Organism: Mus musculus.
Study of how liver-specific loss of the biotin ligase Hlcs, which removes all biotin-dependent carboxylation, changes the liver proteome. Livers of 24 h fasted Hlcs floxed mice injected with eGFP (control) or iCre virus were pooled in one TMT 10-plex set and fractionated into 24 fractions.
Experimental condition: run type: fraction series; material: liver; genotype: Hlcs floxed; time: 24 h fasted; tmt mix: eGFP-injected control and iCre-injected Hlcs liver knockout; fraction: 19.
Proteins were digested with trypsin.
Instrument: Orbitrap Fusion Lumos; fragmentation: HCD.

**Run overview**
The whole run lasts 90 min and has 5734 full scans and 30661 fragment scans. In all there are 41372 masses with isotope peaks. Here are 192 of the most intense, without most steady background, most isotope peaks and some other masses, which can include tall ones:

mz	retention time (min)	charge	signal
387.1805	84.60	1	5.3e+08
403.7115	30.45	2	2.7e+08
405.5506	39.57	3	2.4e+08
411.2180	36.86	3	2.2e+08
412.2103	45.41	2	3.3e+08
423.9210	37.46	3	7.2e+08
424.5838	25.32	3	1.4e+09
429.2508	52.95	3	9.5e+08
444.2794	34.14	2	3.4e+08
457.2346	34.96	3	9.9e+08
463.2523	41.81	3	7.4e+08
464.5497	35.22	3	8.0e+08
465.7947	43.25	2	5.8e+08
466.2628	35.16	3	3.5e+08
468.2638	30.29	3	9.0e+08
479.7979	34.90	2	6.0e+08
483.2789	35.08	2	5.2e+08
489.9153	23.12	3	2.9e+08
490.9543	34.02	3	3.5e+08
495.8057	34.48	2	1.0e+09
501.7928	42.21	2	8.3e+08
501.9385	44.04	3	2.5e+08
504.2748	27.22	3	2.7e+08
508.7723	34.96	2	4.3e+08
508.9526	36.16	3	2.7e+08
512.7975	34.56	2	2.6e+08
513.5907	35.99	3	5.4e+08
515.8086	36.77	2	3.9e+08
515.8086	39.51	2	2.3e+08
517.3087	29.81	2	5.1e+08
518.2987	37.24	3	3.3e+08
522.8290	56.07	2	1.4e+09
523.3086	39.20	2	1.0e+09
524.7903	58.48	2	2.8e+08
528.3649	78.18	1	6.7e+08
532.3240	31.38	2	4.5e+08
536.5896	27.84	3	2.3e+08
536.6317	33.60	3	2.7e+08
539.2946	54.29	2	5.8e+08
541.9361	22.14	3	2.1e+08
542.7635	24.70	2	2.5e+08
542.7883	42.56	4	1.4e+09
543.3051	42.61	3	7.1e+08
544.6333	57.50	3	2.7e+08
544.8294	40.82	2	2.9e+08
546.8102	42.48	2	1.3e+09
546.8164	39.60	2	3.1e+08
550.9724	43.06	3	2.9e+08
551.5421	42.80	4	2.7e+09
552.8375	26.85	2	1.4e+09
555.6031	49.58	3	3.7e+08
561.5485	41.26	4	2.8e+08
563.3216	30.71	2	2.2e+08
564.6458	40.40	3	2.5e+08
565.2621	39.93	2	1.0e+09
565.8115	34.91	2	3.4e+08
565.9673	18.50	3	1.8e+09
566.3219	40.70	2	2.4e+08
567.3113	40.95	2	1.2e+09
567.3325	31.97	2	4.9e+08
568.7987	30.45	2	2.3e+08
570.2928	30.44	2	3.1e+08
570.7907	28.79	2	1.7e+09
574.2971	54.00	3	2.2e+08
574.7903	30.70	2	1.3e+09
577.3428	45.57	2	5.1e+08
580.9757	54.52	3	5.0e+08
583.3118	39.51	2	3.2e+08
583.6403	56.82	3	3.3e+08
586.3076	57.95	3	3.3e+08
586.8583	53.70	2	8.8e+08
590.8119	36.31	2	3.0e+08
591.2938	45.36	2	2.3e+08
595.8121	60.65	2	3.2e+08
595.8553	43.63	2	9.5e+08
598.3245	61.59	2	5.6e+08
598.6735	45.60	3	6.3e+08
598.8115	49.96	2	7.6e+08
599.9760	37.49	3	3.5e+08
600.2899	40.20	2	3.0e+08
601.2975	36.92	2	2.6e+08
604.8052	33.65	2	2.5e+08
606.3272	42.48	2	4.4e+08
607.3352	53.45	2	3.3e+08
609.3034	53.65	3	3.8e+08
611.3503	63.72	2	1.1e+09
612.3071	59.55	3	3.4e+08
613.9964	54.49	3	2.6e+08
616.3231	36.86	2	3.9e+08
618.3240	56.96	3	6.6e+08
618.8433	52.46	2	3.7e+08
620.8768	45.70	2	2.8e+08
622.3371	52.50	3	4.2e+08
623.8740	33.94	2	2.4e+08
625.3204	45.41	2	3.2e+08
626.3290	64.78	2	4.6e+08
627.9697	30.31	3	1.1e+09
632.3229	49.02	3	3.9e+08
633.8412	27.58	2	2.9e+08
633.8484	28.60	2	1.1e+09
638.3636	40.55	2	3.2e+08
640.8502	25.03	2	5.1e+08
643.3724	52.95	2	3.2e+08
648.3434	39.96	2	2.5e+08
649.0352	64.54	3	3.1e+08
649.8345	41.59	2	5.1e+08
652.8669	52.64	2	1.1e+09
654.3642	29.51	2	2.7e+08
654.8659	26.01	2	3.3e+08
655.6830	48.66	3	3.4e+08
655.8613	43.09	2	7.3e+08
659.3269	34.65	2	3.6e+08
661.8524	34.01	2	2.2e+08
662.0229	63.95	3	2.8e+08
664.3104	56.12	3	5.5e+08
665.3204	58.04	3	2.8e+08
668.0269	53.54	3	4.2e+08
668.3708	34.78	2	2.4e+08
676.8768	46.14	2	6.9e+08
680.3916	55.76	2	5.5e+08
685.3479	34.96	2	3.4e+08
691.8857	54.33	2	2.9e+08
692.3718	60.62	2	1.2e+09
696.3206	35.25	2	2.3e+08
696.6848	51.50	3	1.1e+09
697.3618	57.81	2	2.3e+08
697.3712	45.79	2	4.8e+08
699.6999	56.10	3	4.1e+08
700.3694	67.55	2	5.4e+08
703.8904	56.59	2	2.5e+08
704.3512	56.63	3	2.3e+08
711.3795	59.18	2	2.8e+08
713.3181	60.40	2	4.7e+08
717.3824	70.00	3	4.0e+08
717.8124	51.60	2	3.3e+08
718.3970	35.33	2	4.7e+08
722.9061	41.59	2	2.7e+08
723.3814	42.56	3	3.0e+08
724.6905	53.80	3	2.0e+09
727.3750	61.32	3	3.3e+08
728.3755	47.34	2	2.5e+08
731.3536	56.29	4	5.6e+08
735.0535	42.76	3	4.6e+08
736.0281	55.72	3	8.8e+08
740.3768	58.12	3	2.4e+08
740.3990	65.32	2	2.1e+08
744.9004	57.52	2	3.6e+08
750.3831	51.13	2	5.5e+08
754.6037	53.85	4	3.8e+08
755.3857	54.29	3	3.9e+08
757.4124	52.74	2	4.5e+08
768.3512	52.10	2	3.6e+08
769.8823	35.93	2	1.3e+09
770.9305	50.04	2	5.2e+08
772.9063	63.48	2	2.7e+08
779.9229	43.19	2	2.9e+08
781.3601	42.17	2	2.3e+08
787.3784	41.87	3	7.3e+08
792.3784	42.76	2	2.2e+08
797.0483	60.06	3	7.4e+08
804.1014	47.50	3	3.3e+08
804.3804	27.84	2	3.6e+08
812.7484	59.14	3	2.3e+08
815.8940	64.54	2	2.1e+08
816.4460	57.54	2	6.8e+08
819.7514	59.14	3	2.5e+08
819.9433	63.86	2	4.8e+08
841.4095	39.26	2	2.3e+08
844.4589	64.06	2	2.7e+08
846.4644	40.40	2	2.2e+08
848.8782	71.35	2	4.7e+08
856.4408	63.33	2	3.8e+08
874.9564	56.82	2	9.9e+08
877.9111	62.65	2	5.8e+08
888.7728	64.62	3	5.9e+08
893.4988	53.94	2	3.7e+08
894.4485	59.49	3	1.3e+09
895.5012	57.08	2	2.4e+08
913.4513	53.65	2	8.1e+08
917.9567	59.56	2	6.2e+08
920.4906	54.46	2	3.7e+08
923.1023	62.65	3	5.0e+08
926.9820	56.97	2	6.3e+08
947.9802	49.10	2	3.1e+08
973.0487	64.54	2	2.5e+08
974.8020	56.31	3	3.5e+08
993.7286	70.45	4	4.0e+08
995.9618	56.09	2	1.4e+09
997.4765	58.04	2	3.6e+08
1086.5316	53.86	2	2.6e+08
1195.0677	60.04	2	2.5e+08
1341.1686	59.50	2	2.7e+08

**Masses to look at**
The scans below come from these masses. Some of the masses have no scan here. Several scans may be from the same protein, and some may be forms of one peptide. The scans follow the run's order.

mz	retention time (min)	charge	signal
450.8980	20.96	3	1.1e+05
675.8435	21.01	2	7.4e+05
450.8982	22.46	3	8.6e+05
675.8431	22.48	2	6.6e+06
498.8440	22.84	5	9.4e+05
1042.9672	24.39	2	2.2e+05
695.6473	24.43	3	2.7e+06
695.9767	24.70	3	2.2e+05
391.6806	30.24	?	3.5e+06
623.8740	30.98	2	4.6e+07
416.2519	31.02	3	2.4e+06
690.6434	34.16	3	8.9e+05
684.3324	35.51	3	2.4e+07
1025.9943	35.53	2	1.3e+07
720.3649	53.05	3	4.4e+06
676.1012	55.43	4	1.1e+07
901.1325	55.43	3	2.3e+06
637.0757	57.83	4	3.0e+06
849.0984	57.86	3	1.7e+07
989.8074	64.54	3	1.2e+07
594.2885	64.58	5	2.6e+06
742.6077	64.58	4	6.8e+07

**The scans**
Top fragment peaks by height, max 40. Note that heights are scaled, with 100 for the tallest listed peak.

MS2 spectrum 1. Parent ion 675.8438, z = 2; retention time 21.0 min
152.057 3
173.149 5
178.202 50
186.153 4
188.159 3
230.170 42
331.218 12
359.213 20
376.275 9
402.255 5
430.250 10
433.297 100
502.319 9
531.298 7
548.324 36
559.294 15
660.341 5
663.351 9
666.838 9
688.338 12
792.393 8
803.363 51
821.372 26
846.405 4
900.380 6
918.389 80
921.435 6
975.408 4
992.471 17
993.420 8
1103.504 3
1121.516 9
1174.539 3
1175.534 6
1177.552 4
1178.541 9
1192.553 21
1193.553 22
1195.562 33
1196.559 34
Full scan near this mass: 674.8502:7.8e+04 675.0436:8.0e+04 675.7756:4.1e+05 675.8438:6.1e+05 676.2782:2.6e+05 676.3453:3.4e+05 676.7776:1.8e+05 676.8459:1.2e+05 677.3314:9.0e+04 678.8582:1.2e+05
What it could be:
1. (+229.16)-EAEEDDGK(+229.16) (99%)
Protein: High mobility group nucleosome-binding domain-containing protein 5 (Hmgn5, Q9JL35)
Assignments:
376.275	y1 +K(+229.16)
433.297	y2 +G
548.324	y3 +D
663.351	y4 +D
792.393	y5 +E
921.435	y6 +E
992.471	y7 +A
359.213	b1 +(+229.16)-E
430.250	b2 +A
559.294	b3 +E
688.338	b4 +E
803.363	b5 +D
918.389	b6 +D
975.408	b7 +G
900.380	b6-H2O
331.218	a1
402.255	a2
531.298	a3
660.341	a4
666.838	precursor-H2O(2+)
230.170	whole tag

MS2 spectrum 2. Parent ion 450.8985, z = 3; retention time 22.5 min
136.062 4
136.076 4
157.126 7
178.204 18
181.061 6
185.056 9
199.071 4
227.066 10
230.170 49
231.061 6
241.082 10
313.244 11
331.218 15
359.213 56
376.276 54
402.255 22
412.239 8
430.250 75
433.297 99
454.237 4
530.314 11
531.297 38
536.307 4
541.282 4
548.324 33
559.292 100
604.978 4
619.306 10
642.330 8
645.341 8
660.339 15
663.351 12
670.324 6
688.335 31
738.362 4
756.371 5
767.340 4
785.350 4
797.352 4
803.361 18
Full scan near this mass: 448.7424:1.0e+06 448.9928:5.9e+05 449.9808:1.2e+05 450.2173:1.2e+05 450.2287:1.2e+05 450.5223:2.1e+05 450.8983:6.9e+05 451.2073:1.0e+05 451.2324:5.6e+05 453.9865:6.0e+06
The same neutral mass as scan 1, at another charge, but 2 min later. Shared peaks include that scan's b2, b3, b4, b5, y1, y2, y3 and y4.
What it could be:
1. (+229.16)-EAEEDDGK(+229.16) (99%)
Protein: High mobility group nucleosome-binding domain-containing protein 5 (Hmgn5, Q9JL35)
Assignments:
376.276	y1 +K(+229.16)
433.297	y2 +G
548.324	y3 +D
663.351	y4 +D
359.213	b1 +(+229.16)-E
430.250	b2 +A
559.292	b3 +E
688.335	b4 +E
803.361	b5 +D
530.314	y3-H2O
645.341	y4-H2O
412.239	b2-H2O
541.282	b3-H2O
670.324	b4-H2O
785.350	b5-H2O
331.218	a1
402.255	a2
531.297	a3
660.339	a4
231.061	int DD
230.170	whole tag

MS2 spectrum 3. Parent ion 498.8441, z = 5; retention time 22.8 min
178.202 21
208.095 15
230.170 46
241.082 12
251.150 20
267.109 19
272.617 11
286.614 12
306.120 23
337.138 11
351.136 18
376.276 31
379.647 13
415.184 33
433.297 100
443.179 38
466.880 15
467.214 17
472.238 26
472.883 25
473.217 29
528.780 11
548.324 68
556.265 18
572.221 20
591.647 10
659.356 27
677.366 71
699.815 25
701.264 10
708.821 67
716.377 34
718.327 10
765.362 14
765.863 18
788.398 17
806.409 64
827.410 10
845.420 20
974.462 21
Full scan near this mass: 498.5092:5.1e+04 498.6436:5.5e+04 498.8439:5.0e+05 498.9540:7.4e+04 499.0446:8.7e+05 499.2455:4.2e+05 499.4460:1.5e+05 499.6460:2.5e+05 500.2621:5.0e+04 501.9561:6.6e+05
What it could be:
1. EGHHEEGGK(+229.16)EDLHEEDGK(+229.16) (90%)
Protein: High mobility group nucleosome-binding domain-containing protein 5 (Hmgn5, Q9JL35)
Assignments:
376.276	y1 +K(+229.16)
433.297	y2 +G
548.324	y3 +D
677.366	y4 +E
806.409	y5 +E
472.238	y6(2+) +H
528.780	y7(2+) +L
659.356	y4-H2O
788.398	y5-H2O
306.120	b3-H2O
443.179	b4-H2O
572.221	b5-H2O
286.614	b5-H2O(2+)
701.264	b6-H2O
351.136	b6-H2O(2+)
379.647	b7-H2O(2+)
708.821	b11-H2O(2+)
765.362	b12-H2O(2+)
251.150	int LH
267.109	int HE
230.170	whole tag
765.863	b12-H2O(2+) iso1

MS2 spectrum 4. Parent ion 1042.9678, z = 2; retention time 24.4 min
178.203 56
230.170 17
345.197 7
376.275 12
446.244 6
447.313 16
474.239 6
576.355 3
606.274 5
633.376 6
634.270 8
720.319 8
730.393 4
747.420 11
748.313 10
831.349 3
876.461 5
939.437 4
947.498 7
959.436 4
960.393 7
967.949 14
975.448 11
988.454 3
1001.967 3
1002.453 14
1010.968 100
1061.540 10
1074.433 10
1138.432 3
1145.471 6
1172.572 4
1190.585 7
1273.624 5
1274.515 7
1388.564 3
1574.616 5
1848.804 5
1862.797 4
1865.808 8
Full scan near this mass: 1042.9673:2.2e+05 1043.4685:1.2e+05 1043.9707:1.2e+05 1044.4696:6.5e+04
What it could be:
1. (+229.16)-DEC(+57.02)NM(+15.99)ENAENGEAK(+229.16) (99%)
Protein: High mobility group nucleosome-binding domain-containing protein 5 (Hmgn5, Q9JL35)
Assignments:
376.275	y1 +K(+229.16)
447.313	y2 +A
576.355	y3 +E
633.376	y4 +G
747.420	y5 +N
876.461	y6 +E
947.498	y7 +A
1061.540	y8 +N
1190.585	y9 +E
345.197	b1 +(+229.16)-D
474.239	b2 +E
634.270	b3 +C(+57.02)
748.313	b4 +N
1138.432	b7 +M(+15.99)EN
730.393	y5-NH3
1172.572	y9-H2O
1273.624	y10-CH4SO
831.349	b5-CH4SO
960.393	b6-CH4SO
1074.433	b7-CH4SO
1145.471	b8-CH4SO
1274.515	b9-CH4SO
1388.564	b10-CH4SO
1574.616	b12-CH4SO
446.244	a2
606.274	a3
720.319	a4
1010.968	precursor-CH4SO(2+)
230.170	whole tag

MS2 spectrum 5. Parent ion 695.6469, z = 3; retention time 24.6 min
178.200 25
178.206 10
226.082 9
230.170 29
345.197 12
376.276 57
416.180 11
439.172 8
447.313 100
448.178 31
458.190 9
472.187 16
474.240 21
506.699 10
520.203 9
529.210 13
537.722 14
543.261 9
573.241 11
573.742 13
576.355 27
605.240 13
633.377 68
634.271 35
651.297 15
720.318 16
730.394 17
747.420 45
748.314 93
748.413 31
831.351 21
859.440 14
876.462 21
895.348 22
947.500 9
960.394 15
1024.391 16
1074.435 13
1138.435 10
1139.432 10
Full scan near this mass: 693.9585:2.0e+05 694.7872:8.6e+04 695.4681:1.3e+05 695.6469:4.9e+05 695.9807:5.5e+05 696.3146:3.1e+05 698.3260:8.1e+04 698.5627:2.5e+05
Same neutral mass as scan 4, at another charge and at about the same time. The peaks in common include that scan's b7, y1, y2, y3, y4, y5, y6 and y7.
What it could be:
1. (+229.16)-DEC(+57.02)NM(+15.99)ENAENGEAK(+229.16) (99%)
Protein: High mobility group nucleosome-binding domain-containing protein 5 (Hmgn5, Q9JL35)
Assignments:
376.276	y1 +K(+229.16)
447.313	y2 +A
576.355	y3 +E
633.377	y4 +G
747.420	y5 +N
876.462	y6 +E
947.500	y7 +A
345.197	b1 +(+229.16)-D
474.240	b2 +E
634.271	b3 +C(+57.02)
748.314	b4 +N
895.348	b5 +M(+15.99)
1024.391	b6 +E
1138.435	b7 +N
730.394	y5-NH3
859.440	y6-NH3
831.351	b5-CH4SO
960.394	b6-CH4SO
1074.435	b7-CH4SO
720.318	a4
230.170	whole tag
1139.432	b7 iso1

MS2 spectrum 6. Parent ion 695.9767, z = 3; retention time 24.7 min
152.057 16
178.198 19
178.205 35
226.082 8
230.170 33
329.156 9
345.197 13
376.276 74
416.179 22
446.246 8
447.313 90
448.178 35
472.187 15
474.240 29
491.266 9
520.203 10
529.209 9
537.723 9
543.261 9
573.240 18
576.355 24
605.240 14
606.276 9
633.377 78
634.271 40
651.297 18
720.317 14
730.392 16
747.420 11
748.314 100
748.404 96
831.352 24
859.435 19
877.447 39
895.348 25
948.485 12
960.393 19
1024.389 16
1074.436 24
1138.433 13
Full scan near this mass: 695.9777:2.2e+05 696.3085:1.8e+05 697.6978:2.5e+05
Against scan 4, this peptide measures about 0.99 Da heavier. The peaks in common include scan 4's b2, b3, b4, b7, y1, y2, y3 and y4. Moved by the same mass: scan 4's y5 to 748.404, y6 to 877.447, y7 to 948.485.
What it could be:
1. (+229.16)-DEC(+57.02)NM(+15.99)ENAEN(+0.98)GEAK(+229.16) (98%)
Protein: High mobility group nucleosome-binding domain-containing protein 5 (Hmgn5, Q9JL35)
Assignments:
376.276	y1 +K(+229.16)
447.313	y2 +A
576.355	y3 +E
633.377	y4 +G
748.404	y5 +N(+0.98)
877.447	y6 +E
948.485	y7 +A
345.197	b1 +(+229.16)-D
474.240	b2 +E
634.271	b3 +C(+57.02)
748.314	b4 +N
895.348	b5 +M(+15.99)
1024.389	b6 +E
1138.433	b7 +N
730.392	y5-H2O
859.435	y6-H2O
831.352	b5-CH4SO
960.393	b6-CH4SO
1074.436	b7-CH4SO
446.246	a2
606.276	a3
720.317	a4
230.170	whole tag

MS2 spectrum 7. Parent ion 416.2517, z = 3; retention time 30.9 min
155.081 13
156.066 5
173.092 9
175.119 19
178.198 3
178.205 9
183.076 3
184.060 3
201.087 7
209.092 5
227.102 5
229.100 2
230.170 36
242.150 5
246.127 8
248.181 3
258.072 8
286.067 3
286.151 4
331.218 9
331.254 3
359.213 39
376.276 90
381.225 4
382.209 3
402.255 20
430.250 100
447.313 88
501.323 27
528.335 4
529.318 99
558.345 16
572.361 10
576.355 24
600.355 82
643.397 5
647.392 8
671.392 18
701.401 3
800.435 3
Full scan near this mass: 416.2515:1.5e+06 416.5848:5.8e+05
What it could be:
1. (+229.16)-EAVAAEAK(+229.16) (99%)
Protein: High mobility group nucleosome-binding domain-containing protein 5 (Hmgn5, Q9JL35)
Assignments:
376.276	y1 +K(+229.16)
447.313	y2 +A
576.355	y3 +E
647.392	y4 +A
359.213	b1 +(+229.16)-E
430.250	b2 +A
529.318	b3 +V
600.355	b4 +A
671.392	b5 +A
800.435	b6 +E
558.345	y3-H2O
701.401	y5-NH3
331.218	a1
402.255	a2
501.323	a3
572.361	a4
643.397	a5
173.092	int AE-CO
183.076	int AE-H2O
201.087	int AE
242.150	int AVA
230.170	whole tag

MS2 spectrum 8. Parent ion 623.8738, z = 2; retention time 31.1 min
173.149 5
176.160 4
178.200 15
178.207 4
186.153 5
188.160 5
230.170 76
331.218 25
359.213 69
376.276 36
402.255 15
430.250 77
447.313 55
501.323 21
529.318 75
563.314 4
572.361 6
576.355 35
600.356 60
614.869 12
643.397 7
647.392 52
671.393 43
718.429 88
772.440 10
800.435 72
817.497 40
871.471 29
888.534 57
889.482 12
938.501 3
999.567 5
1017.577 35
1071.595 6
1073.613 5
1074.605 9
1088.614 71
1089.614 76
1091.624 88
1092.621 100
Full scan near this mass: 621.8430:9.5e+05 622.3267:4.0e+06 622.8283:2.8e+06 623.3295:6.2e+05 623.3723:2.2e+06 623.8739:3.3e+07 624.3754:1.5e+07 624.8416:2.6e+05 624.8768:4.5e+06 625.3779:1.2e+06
Same neutral mass as scan 7, in a different charge state and at about the same time. Recurring here: that scan's b3, b4, b5, b6, y1, y2, y3 and y4.
What it could be:
1. (+229.16)-EAVAAEAK(+229.16) (99%)
Protein: High mobility group nucleosome-binding domain-containing protein 5 (Hmgn5, Q9JL35)
Assignments:
376.276	y1 +K(+229.16)
447.313	y2 +A
576.355	y3 +E
647.392	y4 +A
718.429	y5 +A
817.497	y6 +V
888.534	y7 +A
359.213	b1 +(+229.16)-E
430.250	b2 +A
529.318	b3 +V
600.356	b4 +A
671.393	b5 +A
800.435	b6 +E
871.471	b7 +A
331.218	a1
402.255	a2
501.323	a3
572.361	a4
643.397	a5
772.440	a6
614.869	precursor-H2O(2+)
230.170	whole tag

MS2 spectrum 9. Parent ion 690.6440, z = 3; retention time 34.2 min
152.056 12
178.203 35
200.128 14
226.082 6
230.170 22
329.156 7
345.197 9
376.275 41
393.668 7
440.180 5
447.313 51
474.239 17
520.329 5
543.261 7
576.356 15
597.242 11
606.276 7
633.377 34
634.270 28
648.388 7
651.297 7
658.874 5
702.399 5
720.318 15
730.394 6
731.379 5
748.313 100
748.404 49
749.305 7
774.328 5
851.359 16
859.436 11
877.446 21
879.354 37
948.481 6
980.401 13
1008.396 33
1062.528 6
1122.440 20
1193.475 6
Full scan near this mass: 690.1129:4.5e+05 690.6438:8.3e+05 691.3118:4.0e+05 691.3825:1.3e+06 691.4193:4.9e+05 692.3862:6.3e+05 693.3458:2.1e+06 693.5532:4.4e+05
Compared with scan 6, the neutral mass is about 16.00 Da lighter. Shared peaks include scan 6's b4, y1, y2, y3, y4, y5, y6 and y7. Shifted by that mass: scan 6's b5 to 879.354, b6 to 1008.396, b7 to 1122.440.
What it could be:
1. (+229.16)-DEC(+57.02)NMENAEN(+0.98)GEAK(+229.16) (99%)
Protein: High mobility group nucleosome-binding domain-containing protein 5 (Hmgn5, Q9JL35)
Assignments:
376.275	y1 +K(+229.16)
447.313	y2 +A
576.356	y3 +E
633.377	y4 +G
748.404	y5 +N(+0.98)
877.446	y6 +E
948.481	y7 +A
1062.528	y8 +N
345.197	b1 +(+229.16)-D
474.239	b2 +E
634.270	b3 +C(+57.02)
748.313	b4 +N
879.354	b5 +M
1008.396	b6 +E
1122.440	b7 +N
1193.475	b8 +A
730.394	y5-H2O
731.379	y5-NH3
859.436	y6-H2O
606.276	a3
720.318	a4
851.359	a5
980.401	a6
230.170	whole tag

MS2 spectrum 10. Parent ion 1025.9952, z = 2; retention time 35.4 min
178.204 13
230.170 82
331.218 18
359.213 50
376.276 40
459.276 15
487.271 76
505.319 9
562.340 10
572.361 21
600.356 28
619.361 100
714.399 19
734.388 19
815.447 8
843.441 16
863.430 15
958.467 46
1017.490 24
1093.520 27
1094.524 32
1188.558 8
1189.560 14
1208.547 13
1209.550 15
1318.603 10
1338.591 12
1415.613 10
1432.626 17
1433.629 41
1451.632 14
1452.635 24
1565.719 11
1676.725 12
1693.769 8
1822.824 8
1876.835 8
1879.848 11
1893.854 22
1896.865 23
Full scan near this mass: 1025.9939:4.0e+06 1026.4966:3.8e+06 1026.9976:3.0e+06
What it could be:
1. (+229.16)-EQINEDTEEDGGEK(+229.16) (99%)
Protein: High mobility group nucleosome-binding domain-containing protein 5 (Hmgn5, Q9JL35)
Assignments:
376.276	y1 +K(+229.16)
505.319	y2 +E
562.340	y3 +G
619.361	y4 +G
734.388	y5 +D
863.430	y6 +E
1093.520	y8 +TE
1208.547	y9 +D
1451.632	y11 +NE
359.213	b1 +(+229.16)-E
487.271	b2 +Q
600.356	b3 +I
714.399	b4 +N
843.441	b5 +E
958.467	b6 +D
1188.558	b8 +TE
1432.626	b10 +ED
1433.629	y11-H2O
1415.613	b10-NH3
331.218	a1
459.276	a2
572.361	a3
815.447	a5
1017.490	precursor-NH3(2+)
230.170	whole tag
1094.524	y8 iso1
1209.550	y9 iso1
1452.635	y11 iso1

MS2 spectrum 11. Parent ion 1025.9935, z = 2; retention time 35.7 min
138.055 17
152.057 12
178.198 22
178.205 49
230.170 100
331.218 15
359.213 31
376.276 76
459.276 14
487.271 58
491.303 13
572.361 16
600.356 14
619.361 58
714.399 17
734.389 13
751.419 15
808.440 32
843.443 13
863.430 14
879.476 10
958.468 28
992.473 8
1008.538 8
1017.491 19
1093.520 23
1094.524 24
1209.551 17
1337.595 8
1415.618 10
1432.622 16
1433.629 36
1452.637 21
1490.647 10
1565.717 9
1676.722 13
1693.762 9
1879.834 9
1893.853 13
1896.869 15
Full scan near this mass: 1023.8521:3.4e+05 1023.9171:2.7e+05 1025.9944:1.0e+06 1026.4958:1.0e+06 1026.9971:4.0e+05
Same precursor as scan 10 and at about the same time. The peaks in common include that scan's b5, b6, b10, y1, y4, y5, y6 and y8.
What it could be:
1. (+229.16)-EQINEDTEEDGGEK(+229.16) (99%)
Protein: High mobility group nucleosome-binding domain-containing protein 5 (Hmgn5, Q9JL35)
Assignments:
376.276	y1 +K(+229.16)
619.361	y4 +GGE
734.389	y5 +D
863.430	y6 +E
992.473	y7 +E
1093.520	y8 +T
1337.595	y10 +ED
359.213	b1 +(+229.16)-E
487.271	b2 +Q
600.356	b3 +I
714.399	b4 +N
843.443	b5 +E
958.468	b6 +D
1432.622	b10
1433.629	y11-H2O
331.218	a1
459.276	a2
572.361	a3
1017.491	precursor-NH3(2+)
230.170	whole tag
1094.524	y8 iso1

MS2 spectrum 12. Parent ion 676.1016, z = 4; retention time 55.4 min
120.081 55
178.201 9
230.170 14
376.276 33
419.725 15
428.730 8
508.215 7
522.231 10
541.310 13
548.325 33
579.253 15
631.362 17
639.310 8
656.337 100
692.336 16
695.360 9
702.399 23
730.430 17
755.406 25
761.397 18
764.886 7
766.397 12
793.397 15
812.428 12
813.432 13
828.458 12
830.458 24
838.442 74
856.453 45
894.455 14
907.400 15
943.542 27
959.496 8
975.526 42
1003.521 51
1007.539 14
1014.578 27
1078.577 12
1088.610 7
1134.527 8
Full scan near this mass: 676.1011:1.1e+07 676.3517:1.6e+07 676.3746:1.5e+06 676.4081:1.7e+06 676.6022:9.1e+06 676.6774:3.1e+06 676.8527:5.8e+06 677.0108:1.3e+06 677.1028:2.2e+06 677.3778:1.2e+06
What it could be:
1. RLAAEDVTFIGPDTHAIQAM(+15.99)GDK(+229.16) (99%)
Protein: Propionyl-CoA carboxylase alpha chain, mitochondrial (Pcca, Q91ZA3)
Assignments:
376.276	y1 +K(+229.16)
548.325	y3 +GD
695.360	y4 +M(+15.99)
766.397	y5 +A
894.455	y6 +Q
1007.539	y7 +I
1078.577	y8 +A
764.886	y12(2+)
793.397	y13(2+) +G
541.310	b5
656.337	b6 +D
755.406	b7 +V
856.453	b8 +T
428.730	b8(2+)
1003.521	b9 +F
631.362	y4-CH4SO
702.399	y5-CH4SO
830.458	y6-CH4SO
943.542	y7-CH4SO
1014.578	y8-CH4SO
761.397	y13-CH4SO(2+)
639.310	b6-NH3
838.442	b8-H2O
419.725	b8-H2O(2+)
959.496	b18-H2O(2+)
828.458	a8
975.526	a9
522.231	int PDTHA
120.081	immonium F
230.170	whole tag

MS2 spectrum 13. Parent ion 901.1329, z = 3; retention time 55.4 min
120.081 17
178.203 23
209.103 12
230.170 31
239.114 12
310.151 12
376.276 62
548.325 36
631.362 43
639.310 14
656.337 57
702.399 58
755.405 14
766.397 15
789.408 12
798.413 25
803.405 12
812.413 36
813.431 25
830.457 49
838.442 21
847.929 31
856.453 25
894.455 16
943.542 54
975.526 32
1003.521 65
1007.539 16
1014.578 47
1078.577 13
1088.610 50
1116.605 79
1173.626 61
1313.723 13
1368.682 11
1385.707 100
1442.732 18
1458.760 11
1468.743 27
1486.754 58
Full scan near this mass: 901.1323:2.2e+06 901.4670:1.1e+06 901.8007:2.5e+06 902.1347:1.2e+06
The same neutral mass as scan 12, at another charge and at about the same time. Shared peaks include scan 12's b8, b9, y1, y3, y5, y6, y7 and y8.
What it could be:
1. RLAAEDVTFIGPDTHAIQAM(+15.99)GDK(+229.16) (99%)
Protein: Propionyl-CoA carboxylase alpha chain, mitochondrial (Pcca, Q91ZA3)
Assignments:
376.276	y1 +K(+229.16)
548.325	y3 +GD
766.397	y5 +AM(+15.99)
894.455	y6 +Q
1007.539	y7 +I
1078.577	y8 +A
656.337	b6
755.405	b7 +V
856.453	b8 +T
1003.521	b9 +F
1116.605	b10 +I
1173.626	b11 +G
1385.707	b13 +PD
1486.754	b14 +T
812.413	b15(2+) +H
847.929	b16(2+) +A
631.362	y4-CH4SO
702.399	y5-CH4SO
830.457	y6-CH4SO
943.542	y7-CH4SO
1014.578	y8-CH4SO
639.310	b6-NH3
838.442	b8-H2O
1368.682	b13-NH3
1468.743	b14-H2O
803.405	b15-H2O(2+)
975.526	a9
1088.610	a10
1458.760	a14
209.103	int HA
239.114	int TH
310.151	int THA
120.081	immonium F
230.170	whole tag

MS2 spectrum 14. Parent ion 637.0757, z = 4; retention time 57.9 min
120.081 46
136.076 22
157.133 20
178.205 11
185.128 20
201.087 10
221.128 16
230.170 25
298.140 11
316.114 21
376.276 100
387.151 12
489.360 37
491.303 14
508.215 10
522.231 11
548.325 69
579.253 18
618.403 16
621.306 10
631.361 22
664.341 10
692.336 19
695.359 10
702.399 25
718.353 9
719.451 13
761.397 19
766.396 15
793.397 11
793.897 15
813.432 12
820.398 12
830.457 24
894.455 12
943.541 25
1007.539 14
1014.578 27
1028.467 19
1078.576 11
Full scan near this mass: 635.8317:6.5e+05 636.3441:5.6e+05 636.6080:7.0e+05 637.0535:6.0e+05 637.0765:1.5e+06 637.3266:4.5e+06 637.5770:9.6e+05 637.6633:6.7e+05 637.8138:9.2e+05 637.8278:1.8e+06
Against scan 13, the neutral mass is about 156.10 Da lighter. The peaks in common include that scan's y1, y3, y5, y6, y7 and y8.
What it could be:
1. LAAEDVTFIGPDTHAIQAM(+15.99)GDK(+229.16) (90%)
Protein: Propionyl-CoA carboxylase alpha chain, mitochondrial (Pcca, Q91ZA3)
Assignments:
376.276	y1 +K(+229.16)
491.303	y2 +D
548.325	y3 +G
695.359	y4 +M(+15.99)
766.396	y5 +A
894.455	y6 +Q
1007.539	y7 +I
1078.576	y8 +A
793.397	y13(2+)
185.128	b2 +LA
631.361	y4-CH4SO
702.399	y5-CH4SO
830.457	y6-CH4SO
943.541	y7-CH4SO
1014.578	y8-CH4SO
761.397	y13-CH4SO(2+)
157.133	a2
201.087	int AE
316.114	int AED
387.151	int AAED
522.231	int PDTHA
120.081	immonium F
230.170	whole tag
793.897	y13(2+) iso1

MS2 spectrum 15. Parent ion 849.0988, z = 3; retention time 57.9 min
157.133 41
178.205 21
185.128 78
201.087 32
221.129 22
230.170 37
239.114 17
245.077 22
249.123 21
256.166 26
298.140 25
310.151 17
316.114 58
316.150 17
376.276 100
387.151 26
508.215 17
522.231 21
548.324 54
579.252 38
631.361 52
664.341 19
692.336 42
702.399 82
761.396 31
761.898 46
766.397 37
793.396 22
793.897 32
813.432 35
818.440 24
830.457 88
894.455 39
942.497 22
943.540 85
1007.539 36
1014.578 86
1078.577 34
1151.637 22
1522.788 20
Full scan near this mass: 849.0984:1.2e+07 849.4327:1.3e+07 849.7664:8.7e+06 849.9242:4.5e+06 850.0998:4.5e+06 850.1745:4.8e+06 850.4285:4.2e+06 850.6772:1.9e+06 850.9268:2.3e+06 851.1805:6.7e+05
The same neutral mass as scan 14, in a different charge state and at about the same time. Recurring here: scan 14's b2, y1, y3, y5, y6, y7, y8 and y13(2+).
What it could be:
1. LAAEDVTFIGPDTHAIQAM(+15.99)GDK(+229.16) (90%)
Protein: Propionyl-CoA carboxylase alpha chain, mitochondrial (Pcca, Q91ZA3)
Assignments:
376.276	y1 +K(+229.16)
548.324	y3 +GD
766.397	y5 +AM(+15.99)
894.455	y6 +Q
1007.539	y7 +I
1078.577	y8 +A
793.396	y13(2+)
185.128	b2 +LA
256.166	b3 +A
631.361	y4-CH4SO
702.399	y5-CH4SO
830.457	y6-CH4SO
943.540	y7-CH4SO
1014.578	y8-CH4SO
1151.637	y9-CH4SO
761.396	y13-CH4SO(2+)
942.497	b9-H2O
157.133	a2
298.140	int DVT-H2O
310.151	int THA
316.114	int AED
316.150	int DVT
387.151	int AAED
522.231	int PDTHA
230.170	whole tag
761.898	y13-CH4SO(2+) iso1
793.897	y13(2+) iso1

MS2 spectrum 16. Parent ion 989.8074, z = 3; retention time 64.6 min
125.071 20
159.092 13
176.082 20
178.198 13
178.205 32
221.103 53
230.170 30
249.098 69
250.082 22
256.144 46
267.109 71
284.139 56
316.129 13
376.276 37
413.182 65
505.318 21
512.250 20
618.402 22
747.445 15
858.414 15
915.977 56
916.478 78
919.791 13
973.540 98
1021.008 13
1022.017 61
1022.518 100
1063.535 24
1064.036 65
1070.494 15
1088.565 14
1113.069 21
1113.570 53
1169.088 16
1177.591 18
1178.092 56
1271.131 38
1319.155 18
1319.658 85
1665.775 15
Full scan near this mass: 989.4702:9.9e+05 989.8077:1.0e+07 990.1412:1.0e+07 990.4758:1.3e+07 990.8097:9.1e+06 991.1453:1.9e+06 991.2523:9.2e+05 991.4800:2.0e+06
What it could be:
1. EHPWEVM(+15.99)PDLYFYRDPEEIEK(+229.16) (85%)
Protein: Small ribosomal subunit protein uS2 (Rpsa, P14206)
Assignments:
376.276	y1 +K(+229.16)
505.318	y2 +E
618.402	y3 +I
747.445	y4 +E
973.540	y6 +PE
1088.565	y7 +D
915.977	y12(2+)
1022.017	y14(2+) +PD
267.109	b2 +EH
249.098	b2-H2O
413.182	int PWE
512.250	int PWEV
159.092	immonium W
230.170	whole tag
916.478	y12(2+) iso1
1022.518	y14(2+) iso1

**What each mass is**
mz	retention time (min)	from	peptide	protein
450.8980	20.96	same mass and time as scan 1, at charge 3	(+229.16)-EAEEDDGK(+229.16)	Hmgn5
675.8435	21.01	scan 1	(+229.16)-EAEEDDGK(+229.16)	Hmgn5
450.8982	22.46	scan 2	(+229.16)-EAEEDDGK(+229.16)	Hmgn5
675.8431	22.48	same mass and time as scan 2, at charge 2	(+229.16)-EAEEDDGK(+229.16)	Hmgn5
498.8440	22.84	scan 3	EGHHEEGGK(+229.16)EDLHEEDGK(+229.16)	Hmgn5
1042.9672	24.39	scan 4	(+229.16)-DEC(+57.02)NM(+15.99)ENAENGEAK(+229.16)	Hmgn5
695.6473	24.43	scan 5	(+229.16)-DEC(+57.02)NM(+15.99)ENAENGEAK(+229.16)	Hmgn5
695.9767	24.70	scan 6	(+229.16)-DEC(+57.02)NM(+15.99)ENAEN(+0.98)GEAK(+229.16)	Hmgn5
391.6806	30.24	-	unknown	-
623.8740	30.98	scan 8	(+229.16)-EAVAAEAK(+229.16)	Hmgn5
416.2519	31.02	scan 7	(+229.16)-EAVAAEAK(+229.16)	Hmgn5
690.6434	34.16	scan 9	(+229.16)-DEC(+57.02)NMENAEN(+0.98)GEAK(+229.16)	Hmgn5
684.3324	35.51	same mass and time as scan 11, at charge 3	(+229.16)-EQINEDTEEDGGEK(+229.16)	Hmgn5
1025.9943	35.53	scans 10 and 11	(+229.16)-EQINEDTEEDGGEK(+229.16)	Hmgn5
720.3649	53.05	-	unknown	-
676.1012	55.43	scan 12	RLAAEDVTFIGPDTHAIQAM(+15.99)GDK(+229.16)	Pcca
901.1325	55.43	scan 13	RLAAEDVTFIGPDTHAIQAM(+15.99)GDK(+229.16)	Pcca
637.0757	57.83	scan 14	LAAEDVTFIGPDTHAIQAM(+15.99)GDK(+229.16)	Pcca
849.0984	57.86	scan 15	LAAEDVTFIGPDTHAIQAM(+15.99)GDK(+229.16)	Pcca
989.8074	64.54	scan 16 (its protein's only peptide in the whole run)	EHPWEVM(+15.99)PDLYFYRDPEEIEK(+229.16)	Rpsa (rests on one peptide)
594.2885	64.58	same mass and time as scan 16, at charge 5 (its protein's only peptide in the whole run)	EHPWEVM(+15.99)PDLYFYRDPEEIEK(+229.16)	Rpsa (rests on one peptide)
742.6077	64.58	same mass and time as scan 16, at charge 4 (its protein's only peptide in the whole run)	EHPWEVM(+15.99)PDLYFYRDPEEIEK(+229.16)	Rpsa (rests on one peptide)

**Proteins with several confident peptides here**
- Scans 1, 2, 3, 4, 5, 6, 7, 8, 9, 10 and 11: 5 peptides of High mobility group nucleosome-binding domain-containing protein 5 (Hmgn5, Q9JL35). These scans cover residues 70-83, 99-112, 114-121, 218-225 and 336-353 of its 406 residues.
- Scans 12, 13, 14 and 15: 2 peptides of Propionyl-CoA carboxylase alpha chain, mitochondrial (Pcca, Q91ZA3). These scans cover residues 151-173 of its 724 residues.